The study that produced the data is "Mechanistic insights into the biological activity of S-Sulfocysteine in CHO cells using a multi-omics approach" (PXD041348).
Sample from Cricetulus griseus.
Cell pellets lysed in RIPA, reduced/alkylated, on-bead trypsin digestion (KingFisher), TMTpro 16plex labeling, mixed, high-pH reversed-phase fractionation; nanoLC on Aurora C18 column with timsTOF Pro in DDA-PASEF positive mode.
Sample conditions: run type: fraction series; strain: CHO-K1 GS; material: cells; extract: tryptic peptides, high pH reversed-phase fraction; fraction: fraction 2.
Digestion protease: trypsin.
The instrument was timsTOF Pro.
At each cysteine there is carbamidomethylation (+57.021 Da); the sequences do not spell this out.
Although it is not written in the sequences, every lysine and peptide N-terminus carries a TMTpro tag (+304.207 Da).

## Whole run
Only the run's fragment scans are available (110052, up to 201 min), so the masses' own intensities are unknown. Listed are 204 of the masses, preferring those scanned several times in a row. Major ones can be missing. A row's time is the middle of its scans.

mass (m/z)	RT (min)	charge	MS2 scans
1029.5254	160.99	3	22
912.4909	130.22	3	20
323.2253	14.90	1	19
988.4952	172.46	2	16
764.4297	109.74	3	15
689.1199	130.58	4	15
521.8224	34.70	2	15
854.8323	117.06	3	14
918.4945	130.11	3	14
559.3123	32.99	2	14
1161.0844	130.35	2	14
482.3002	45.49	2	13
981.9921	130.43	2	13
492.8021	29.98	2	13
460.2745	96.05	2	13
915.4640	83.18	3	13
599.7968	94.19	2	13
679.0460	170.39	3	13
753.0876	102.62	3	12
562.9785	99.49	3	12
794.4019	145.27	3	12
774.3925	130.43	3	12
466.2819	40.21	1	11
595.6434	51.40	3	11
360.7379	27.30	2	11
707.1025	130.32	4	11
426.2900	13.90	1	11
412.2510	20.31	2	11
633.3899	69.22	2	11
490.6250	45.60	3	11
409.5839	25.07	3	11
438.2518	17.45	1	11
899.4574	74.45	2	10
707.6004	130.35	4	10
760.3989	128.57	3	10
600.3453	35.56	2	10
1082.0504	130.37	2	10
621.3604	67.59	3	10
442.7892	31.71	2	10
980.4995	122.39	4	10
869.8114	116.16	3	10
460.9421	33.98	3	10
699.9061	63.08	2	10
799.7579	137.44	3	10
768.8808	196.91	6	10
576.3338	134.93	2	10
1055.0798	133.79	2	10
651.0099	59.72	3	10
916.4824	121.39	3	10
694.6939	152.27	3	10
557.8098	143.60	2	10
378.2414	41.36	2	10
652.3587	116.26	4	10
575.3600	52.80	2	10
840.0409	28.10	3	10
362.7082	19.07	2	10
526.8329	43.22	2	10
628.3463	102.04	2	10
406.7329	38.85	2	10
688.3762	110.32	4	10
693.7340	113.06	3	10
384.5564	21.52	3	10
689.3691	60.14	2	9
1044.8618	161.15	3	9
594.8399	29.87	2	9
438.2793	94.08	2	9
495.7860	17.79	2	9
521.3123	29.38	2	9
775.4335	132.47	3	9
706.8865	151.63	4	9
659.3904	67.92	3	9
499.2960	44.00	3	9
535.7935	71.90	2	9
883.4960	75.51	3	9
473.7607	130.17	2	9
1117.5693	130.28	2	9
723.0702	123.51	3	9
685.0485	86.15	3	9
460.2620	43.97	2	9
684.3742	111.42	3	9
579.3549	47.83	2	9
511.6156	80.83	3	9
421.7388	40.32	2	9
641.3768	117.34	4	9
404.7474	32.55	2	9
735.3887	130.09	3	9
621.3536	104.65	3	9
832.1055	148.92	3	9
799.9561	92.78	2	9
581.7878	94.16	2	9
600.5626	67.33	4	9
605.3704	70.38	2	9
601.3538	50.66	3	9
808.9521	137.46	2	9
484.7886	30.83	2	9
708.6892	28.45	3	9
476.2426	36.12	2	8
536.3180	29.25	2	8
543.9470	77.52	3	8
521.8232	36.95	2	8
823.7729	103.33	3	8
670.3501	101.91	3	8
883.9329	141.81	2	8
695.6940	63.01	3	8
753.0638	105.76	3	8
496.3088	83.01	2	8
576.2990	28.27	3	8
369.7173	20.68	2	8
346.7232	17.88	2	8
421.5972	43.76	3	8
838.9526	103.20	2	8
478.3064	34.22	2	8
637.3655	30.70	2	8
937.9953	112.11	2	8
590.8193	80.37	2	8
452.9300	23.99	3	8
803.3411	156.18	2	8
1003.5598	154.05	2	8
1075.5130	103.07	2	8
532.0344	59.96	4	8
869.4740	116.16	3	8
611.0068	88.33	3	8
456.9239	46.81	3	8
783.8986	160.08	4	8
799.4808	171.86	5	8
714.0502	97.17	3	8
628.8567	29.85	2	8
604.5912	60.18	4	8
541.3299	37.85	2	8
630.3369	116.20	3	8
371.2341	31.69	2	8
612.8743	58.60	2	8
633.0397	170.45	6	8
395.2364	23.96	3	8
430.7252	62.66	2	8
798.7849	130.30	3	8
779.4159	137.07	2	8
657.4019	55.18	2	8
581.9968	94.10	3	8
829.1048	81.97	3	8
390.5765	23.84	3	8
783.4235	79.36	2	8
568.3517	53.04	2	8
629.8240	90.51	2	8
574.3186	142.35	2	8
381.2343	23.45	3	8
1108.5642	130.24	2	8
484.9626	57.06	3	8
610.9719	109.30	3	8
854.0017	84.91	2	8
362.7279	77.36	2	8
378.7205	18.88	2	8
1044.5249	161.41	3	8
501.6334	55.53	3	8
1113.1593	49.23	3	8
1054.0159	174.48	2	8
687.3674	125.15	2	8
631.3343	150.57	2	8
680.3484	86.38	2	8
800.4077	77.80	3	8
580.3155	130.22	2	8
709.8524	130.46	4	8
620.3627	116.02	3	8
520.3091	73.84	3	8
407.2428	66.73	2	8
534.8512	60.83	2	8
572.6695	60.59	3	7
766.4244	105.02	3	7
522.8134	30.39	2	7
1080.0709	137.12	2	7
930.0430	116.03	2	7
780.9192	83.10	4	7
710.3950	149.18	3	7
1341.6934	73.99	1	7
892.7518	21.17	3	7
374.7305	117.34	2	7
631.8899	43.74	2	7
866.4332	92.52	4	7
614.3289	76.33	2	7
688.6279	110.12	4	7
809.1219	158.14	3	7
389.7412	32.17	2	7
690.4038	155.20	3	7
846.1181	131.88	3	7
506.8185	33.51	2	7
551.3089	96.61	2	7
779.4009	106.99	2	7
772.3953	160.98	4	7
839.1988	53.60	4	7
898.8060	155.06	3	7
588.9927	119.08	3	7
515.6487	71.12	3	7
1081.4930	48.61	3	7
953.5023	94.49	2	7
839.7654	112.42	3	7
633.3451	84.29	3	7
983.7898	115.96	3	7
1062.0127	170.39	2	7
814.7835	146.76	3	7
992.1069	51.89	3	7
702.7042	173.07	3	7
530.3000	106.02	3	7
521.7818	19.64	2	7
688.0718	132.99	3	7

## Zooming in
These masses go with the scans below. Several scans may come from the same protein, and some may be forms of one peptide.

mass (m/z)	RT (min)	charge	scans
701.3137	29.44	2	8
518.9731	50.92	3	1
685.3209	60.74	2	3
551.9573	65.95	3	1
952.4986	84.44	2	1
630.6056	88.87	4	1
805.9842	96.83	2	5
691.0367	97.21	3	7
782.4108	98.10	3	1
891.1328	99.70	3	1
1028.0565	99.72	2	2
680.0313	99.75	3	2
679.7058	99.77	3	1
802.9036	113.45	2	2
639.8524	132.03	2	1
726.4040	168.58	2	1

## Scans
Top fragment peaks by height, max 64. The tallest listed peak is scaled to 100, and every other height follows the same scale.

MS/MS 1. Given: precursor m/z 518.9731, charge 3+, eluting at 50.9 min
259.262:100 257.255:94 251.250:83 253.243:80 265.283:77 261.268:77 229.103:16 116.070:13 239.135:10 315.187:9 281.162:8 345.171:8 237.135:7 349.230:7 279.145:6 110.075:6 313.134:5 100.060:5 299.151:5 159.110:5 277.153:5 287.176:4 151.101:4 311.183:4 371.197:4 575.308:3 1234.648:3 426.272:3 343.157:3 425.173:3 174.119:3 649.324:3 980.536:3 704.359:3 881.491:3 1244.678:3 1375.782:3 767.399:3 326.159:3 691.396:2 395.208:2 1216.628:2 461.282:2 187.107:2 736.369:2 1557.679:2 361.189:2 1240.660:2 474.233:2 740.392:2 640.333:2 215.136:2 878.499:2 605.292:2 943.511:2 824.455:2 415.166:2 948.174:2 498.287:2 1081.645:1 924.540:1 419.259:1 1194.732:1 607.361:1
Best candidate: NKETLEGR
Assignment confidence: high, 90%
Next best: none
Peak identities: [(575.308, "y(5)"), (704.359, "y(6)"), (361.189, "y(3)"), (1081.645, "b(4)"), (419.259, "b(1)"), (1194.732, "b(5)")]

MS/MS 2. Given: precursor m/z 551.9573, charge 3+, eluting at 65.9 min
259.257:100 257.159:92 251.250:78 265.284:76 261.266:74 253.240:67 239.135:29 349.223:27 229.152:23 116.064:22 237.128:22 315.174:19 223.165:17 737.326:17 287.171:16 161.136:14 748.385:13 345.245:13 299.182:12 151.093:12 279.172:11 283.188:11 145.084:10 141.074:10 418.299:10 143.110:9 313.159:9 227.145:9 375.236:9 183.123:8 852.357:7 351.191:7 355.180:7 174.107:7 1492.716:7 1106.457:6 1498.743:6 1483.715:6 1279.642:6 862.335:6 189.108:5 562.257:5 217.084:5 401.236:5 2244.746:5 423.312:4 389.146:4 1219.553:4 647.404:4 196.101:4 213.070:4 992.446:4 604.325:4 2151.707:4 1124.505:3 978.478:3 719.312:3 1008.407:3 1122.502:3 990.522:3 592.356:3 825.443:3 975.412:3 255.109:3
Best candidate: LLDRDSCDTVR
Assignment confidence: high, 90%
Next best: none
Peak identities: [(257.159, "y(2)-17"), (737.326, "y(6)"), (418.299, "b(1)"), (375.236, "y(3)"), (852.357, "y(7)"), (1106.457, "y(9)-17"), (1279.642, "b(8)"), (719.312, "y(6)-18")]

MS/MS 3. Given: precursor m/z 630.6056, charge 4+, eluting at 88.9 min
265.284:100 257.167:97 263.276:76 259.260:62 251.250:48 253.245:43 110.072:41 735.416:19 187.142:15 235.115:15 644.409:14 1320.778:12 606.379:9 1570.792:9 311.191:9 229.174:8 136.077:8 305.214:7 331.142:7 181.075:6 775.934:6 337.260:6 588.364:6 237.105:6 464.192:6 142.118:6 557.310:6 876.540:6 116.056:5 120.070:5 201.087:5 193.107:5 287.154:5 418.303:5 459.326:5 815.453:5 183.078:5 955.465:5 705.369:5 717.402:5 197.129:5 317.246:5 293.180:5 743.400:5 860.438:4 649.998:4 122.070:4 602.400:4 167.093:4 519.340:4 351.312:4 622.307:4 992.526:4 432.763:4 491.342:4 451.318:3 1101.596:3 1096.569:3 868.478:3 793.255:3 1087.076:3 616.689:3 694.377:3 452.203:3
Best candidate: LTSEPHTEDKEALATIR
Assignment confidence: high, 90%
Next best: none
Peak identities: [(110.072, "imm(H)"), (735.416, "b(4)"), (644.409, "y(6)"), (1320.778, "y(9)"), (606.379, "b(3)"), (305.214, "cleaved tag"), (775.934, "y(11)^2"), (588.364, "b(3)-18"), (418.303, "b(1)"), (717.402, "b(4)-18"), (519.340, "b(2)"), (992.526, "y(15)-17^2"), (491.342, "a(2)")]

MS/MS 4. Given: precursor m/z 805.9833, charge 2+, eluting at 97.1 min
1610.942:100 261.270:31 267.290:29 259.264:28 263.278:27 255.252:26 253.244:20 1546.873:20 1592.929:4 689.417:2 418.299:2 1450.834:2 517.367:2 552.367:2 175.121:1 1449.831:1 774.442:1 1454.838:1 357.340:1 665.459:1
Best candidate: LVGDEQLTK
Assignment confidence: high, 90%
Next best: none
Peak identities: [(689.417, "b(4)"), (418.299, "b(1)"), (517.367, "b(2)"), (552.367, "y(2)"), (665.459, "y(3)")]

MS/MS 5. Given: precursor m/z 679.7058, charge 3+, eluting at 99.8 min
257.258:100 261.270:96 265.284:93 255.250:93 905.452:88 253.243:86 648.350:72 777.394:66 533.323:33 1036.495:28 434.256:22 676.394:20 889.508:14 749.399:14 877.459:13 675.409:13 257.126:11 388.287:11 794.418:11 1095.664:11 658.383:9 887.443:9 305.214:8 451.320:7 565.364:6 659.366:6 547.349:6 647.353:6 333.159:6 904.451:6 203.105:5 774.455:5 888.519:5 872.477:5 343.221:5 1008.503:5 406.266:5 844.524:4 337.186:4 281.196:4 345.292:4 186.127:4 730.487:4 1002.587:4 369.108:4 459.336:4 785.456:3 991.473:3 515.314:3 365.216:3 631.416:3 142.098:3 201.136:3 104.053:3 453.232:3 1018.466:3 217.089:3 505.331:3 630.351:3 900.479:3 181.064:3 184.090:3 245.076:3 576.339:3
Best candidate: no reliable match

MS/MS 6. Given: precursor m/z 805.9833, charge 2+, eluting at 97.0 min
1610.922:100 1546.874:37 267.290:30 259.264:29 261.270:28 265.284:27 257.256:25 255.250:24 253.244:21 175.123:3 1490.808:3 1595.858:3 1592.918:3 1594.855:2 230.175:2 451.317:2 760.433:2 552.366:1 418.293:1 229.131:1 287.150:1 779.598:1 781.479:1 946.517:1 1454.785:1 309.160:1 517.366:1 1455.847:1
Same precursor as scan 4 and at about the same time. Recurring here: scan 4's b(1), b(2) and y(2).
Best candidate: LVGDEQLTK
Assignment confidence: high, 90%
Next best: none
Peak identities: [(451.317, "y(1)"), (552.366, "y(2)"), (418.293, "b(1)"), (946.517, "b(6)"), (517.366, "b(2)")]

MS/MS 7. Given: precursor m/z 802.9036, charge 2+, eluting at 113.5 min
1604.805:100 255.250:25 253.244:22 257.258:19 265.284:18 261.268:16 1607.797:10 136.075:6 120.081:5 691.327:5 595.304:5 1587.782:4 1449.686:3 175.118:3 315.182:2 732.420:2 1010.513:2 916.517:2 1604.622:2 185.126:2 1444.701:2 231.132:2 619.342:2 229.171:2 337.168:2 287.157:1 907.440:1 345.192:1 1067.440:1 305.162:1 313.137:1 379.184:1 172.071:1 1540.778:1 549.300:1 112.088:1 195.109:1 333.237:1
Best candidate: NEALYDICFR
Assignment confidence: moderate, 75%
Next best: none
Peak identities: [(1604.805, "prec"), (136.075, "imm(Y)"), (120.081, "imm(F)"), (595.304, "y(4)"), (175.118, "y(1)"), (732.420, "b(4)"), (1010.513, "b(6)"), (619.342, "b(3)"), (305.162, "y(2)-17"), (112.088, "imm(R-17)")]

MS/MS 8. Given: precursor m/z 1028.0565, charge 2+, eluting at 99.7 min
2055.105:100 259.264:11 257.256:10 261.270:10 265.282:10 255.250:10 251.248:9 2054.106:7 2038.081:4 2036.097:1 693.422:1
Best candidate: EVDEQMLNVQNK
Assignment confidence: low, 60%
Next best: none
Peak identities: [(2055.105, "prec"), (693.422, "y(3)")]

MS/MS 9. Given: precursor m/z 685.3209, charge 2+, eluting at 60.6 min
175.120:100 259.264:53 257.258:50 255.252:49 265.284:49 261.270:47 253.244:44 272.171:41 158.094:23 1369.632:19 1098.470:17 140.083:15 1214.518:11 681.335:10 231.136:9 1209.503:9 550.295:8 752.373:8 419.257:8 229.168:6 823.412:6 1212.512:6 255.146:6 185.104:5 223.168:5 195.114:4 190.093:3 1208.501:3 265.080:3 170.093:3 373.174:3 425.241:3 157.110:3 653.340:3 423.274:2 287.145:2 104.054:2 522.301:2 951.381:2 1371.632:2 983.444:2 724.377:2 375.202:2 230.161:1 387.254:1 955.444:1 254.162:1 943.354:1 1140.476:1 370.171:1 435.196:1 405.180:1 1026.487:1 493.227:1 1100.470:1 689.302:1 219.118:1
Best candidate: NMMAACDPR
Assignment confidence: very high, 99%
Next best: none
Peak identities: [(175.120, "y(1)"), (272.171, "y(2)"), (158.094, "y(1)-17"), (1369.632, "prec"), (1098.470, "b(7)"), (681.335, "b(3)"), (550.295, "b(2)"), (752.373, "b(4)"), (419.257, "b(1)"), (823.412, "b(5)"), (255.146, "y(2)-17"), (653.340, "a(3)"), (104.054, "imm(M)"), (522.301, "a(2)"), (951.381, "y(8)"), (983.444, "b(6)"), (724.377, "a(4)"), (955.444, "a(6)"), (254.162, "y(2)-18"), (370.171, "y(3)-17"), (689.302, "y(6)")]

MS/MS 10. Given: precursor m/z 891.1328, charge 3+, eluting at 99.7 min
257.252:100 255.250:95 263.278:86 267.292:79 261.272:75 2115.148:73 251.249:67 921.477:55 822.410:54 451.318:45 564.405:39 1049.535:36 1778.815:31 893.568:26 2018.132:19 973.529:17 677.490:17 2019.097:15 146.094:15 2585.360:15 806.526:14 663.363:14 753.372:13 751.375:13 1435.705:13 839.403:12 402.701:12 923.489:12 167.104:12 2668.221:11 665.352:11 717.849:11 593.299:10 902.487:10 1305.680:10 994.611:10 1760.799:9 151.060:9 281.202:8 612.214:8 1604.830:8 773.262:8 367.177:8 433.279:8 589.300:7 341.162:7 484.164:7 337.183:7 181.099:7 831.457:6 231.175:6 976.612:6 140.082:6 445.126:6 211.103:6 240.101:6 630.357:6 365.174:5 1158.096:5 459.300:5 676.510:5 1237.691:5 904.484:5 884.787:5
Best candidate: QCASAVQQQEDQTSELLK
Assignment confidence: very high, 99%
Next best: none
Peak identities: [(921.477, "b(6)"), (822.410, "b(5)"), (451.318, "y(1)"), (564.405, "y(2)"), (1049.535, "b(7)"), (1778.815, "b(13)"), (893.568, "y(5)"), (677.490, "y(3)"), (806.526, "y(4)"), (751.375, "b(4)"), (593.299, "b(2)"), (1305.680, "b(9)"), (994.611, "y(6)"), (1760.799, "b(13)-18"), (1604.830, "y(11)-18"), (433.279, "b(1)"), (976.612, "y(6)-18"), (1237.691, "y(8)")]

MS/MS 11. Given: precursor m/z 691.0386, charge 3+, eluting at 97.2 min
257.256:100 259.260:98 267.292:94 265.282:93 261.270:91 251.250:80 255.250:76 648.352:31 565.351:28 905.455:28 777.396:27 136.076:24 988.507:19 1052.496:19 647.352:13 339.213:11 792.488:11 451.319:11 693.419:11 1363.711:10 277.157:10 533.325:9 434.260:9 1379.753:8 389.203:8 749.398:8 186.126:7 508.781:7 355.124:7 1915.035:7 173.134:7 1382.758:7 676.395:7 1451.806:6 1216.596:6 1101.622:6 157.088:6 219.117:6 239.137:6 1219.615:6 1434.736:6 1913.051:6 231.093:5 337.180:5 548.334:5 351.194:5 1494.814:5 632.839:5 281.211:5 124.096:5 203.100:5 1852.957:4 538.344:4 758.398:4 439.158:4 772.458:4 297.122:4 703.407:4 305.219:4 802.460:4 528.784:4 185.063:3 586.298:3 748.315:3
Best candidate: EVDEQM[+15.9949]LNVQNK
Assignment confidence: high, 90%
Next best: none
Peak identities: [(648.352, "b(3)"), (905.455, "b(5)"), (777.396, "b(4)"), (1052.496, "b(6)"), (792.488, "y(4)"), (451.319, "y(1)"), (693.419, "y(3)"), (533.325, "b(2)"), (434.260, "b(1)"), (749.398, "a(4)"), (676.395, "y(3)-17"), (548.334, "y(2)-17")]

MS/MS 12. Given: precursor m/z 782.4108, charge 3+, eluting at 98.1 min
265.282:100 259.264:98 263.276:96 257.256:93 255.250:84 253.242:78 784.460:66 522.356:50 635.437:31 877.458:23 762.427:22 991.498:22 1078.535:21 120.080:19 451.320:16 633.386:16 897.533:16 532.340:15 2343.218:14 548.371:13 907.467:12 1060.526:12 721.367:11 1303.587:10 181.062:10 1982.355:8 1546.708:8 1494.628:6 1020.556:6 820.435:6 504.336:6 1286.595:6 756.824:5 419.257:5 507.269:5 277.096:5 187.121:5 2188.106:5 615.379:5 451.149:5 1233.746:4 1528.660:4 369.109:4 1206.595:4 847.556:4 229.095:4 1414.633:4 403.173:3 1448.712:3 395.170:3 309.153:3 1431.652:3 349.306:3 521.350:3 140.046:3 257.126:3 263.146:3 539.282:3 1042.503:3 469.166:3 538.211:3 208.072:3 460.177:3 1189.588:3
Best candidate: NLTEDNSQNQDFIAK
Assignment confidence: very high, 99%
Next best: none
Peak identities: [(522.356, "y(2)"), (635.437, "y(3)"), (877.458, "b(5)"), (762.427, "b(4)"), (991.498, "b(6)"), (1078.535, "b(7)"), (120.080, "imm(F)"), (451.320, "y(1)"), (633.386, "b(3)"), (897.533, "y(5)"), (532.340, "b(2)"), (1060.526, "b(7)-18"), (1546.708, "b(11)-17"), (419.257, "b(1)"), (615.379, "b(3)-18"), (1206.595, "b(8)"), (1431.652, "b(10)-17")]

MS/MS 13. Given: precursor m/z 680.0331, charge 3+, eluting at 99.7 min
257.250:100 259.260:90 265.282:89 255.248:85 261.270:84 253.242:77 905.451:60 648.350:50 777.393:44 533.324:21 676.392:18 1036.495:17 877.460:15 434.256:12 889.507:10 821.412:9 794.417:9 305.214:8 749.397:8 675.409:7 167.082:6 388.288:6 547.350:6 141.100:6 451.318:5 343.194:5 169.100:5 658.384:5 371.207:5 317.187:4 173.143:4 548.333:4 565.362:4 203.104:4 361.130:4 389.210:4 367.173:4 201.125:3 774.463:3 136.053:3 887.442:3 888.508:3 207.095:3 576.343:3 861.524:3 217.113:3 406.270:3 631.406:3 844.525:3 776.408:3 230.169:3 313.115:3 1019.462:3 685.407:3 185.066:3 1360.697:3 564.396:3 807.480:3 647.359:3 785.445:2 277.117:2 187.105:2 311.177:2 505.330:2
Best candidate: EVDEQMLNVQ[-17.0265]NK
Assignment confidence: low, 40%
Next best: EVDEQMLN[-17.0265]VQNK (very low, 35%)
Peak identities, assuming the first: [(905.451, "b(5)"), (648.350, "b(3)"), (777.393, "b(4)"), (533.324, "b(2)"), (676.392, "y(3)"), (1036.495, "b(6)"), (877.460, "a(5)"), (434.256, "b(1)"), (889.507, "y(5)"), (305.214, "cleaved tag"), (749.397, "a(4)"), (547.350, "y(2)-18"), (451.318, "y(1)"), (658.384, "y(3)-18"), (548.333, "y(2)-17"), (565.362, "y(2)"), (887.442, "b(5)-18"), (1019.462, "b(6)-17"), (505.330, "a(2)")]

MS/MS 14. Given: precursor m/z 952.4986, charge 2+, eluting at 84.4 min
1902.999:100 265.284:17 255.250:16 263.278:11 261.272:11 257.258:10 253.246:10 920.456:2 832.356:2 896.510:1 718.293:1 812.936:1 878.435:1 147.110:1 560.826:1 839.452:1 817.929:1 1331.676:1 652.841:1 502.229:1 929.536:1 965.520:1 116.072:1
Best candidate: unidentified

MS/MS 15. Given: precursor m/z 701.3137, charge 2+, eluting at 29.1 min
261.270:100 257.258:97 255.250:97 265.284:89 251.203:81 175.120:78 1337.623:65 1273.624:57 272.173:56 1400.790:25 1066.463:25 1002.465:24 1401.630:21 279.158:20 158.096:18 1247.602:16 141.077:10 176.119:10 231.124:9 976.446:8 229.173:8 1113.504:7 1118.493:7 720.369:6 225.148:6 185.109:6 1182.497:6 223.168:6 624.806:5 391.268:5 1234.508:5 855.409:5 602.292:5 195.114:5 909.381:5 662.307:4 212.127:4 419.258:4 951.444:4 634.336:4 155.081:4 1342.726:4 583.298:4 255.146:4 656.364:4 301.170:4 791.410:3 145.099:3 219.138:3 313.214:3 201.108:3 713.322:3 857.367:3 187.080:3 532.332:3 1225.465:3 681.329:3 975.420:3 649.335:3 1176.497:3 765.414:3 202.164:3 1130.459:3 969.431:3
Against scan 9, this peptide measures about 31.99 Da heavier. Shared peaks include scan 9's b(1), y(1) and y(2). Moved by the same mass: scan 9's b(3) to 713.322, b(5) to 855.409, b(7) to 1130.459.
Best candidate: NM[+15.9949]M[+15.9949]AACDPR
Assignment confidence: high, 90%
Next best: none
Peak identities: [(175.120, "y(1)"), (272.173, "y(2)"), (1066.463, "b(7)-64"), (1401.630, "prec"), (720.369, "b(4)-64"), (391.268, "a(1)"), (855.409, "b(5)"), (419.258, "b(1)"), (951.444, "b(6)-64"), (255.146, "y(2)-17"), (791.410, "b(5)-64"), (713.322, "b(3)"), (649.335, "b(3)-64"), (1130.459, "b(7)")]

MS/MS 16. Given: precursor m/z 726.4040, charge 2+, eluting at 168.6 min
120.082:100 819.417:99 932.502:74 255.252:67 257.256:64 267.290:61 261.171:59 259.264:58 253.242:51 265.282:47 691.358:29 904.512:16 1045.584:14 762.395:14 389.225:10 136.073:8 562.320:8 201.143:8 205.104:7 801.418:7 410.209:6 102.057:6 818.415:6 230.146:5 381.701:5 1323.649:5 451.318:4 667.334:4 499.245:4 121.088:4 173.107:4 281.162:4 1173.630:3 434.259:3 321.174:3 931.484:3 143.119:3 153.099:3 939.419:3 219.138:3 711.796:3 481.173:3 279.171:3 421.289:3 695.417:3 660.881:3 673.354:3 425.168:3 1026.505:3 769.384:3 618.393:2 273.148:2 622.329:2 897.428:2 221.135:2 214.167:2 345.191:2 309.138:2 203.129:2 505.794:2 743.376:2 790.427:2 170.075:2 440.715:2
Best candidate: EQEAGLLQFL
Assignment confidence: very high, 99%
Next best: none
Peak identities: [(120.082, "imm(F)"), (819.417, "b(5)"), (932.502, "b(6)"), (691.358, "b(3)"), (904.512, "a(6)"), (1045.584, "b(7)"), (762.395, "b(4)"), (562.320, "b(2)"), (434.259, "b(1)"), (279.171, "y(2)"), (673.354, "b(3)-18")]

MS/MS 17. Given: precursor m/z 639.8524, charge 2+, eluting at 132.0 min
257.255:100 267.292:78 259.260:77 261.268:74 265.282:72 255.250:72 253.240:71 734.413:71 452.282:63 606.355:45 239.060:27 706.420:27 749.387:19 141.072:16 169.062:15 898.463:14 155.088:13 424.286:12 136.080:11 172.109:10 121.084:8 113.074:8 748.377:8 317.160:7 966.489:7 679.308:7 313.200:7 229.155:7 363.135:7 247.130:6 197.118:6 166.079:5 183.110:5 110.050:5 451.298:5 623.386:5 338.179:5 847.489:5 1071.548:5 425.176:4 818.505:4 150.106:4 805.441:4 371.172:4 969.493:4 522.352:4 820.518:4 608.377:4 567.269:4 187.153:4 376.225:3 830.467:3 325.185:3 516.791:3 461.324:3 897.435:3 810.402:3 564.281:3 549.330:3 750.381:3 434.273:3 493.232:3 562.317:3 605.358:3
Best candidate: FPGQLNADL
Assignment confidence: very high, 98%
Next best: none
Peak identities: [(734.413, "b(4)"), (452.282, "b(1)"), (606.355, "b(3)"), (706.420, "a(4)"), (424.286, "a(1)"), (247.130, "y(2)"), (847.489, "b(5)"), (830.467, "b(5)-17"), (810.402, "y(8)-17"), (549.330, "b(2)")]

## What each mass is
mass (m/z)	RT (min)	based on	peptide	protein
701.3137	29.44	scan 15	NM[+15.9949]M[+15.9949]AACDPR	TUBB5
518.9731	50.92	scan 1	NKETLEGR	Syne1
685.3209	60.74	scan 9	NMMAACDPR	TUBB5
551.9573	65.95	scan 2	LLDRDSCDTVR	Hsp70-binding protein 1 (A0A3L7H5B7)
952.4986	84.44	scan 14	no label	-
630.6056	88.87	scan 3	LTSEPHTEDKEALATIR	Atxn10
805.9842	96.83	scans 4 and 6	LVGDEQLTK	Atxn10
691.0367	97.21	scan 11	EVDEQM[+15.9949]LNVQNK	TUBB5
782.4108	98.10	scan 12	NLTEDNSQNQDFIAK	Atxn10
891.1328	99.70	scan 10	QCASAVQQQEDQTSELLK	Syne1
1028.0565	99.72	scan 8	EVDEQMLNVQNK (uncertain)	TUBB5, if the peptide is right
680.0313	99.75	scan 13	EVDEQMLNVQ[-17.0265]NK (only a guess)	TUBB5, if the peptide is right
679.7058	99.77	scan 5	no label	-
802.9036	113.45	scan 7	NEALYDICFR (uncertain)	TUBB5, if the peptide is right
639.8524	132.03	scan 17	FPGQLNADL	TUBB5
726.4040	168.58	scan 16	EQEAGLLQFL	Hsp70-binding protein 1 (A0A3L7H5B7)

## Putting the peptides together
- Scans 1 and 10: 2 peptides of Nesprin-1 (Syne1, A0A9J7K3N8). These scans cover residues 2644-2651 and 7239-7256 of its 8807 residues.
- Scans 2 and 16: 2 peptides of Hsp70-binding protein 1 (LOC113837251, A0A3L7H5B7). These scans cover residues 193-203 and 216-225 of its 357 residues.
- Scans 3, 4, 6 and 12: 3 peptides of Ataxin-10 (Atxn10, A0A9J7F631). These scans cover residues 254-262, 289-305 and 472-486 of its 523 residues.
- Scans 9, 11, 15 and 17: 3 peptides of Tubulin beta-5 chain (TUBB5, P69893). These scans cover residues 242-250, 298-306 and 325-336 of its 444 residues. Scans 7, 8 and 13 may belong here too.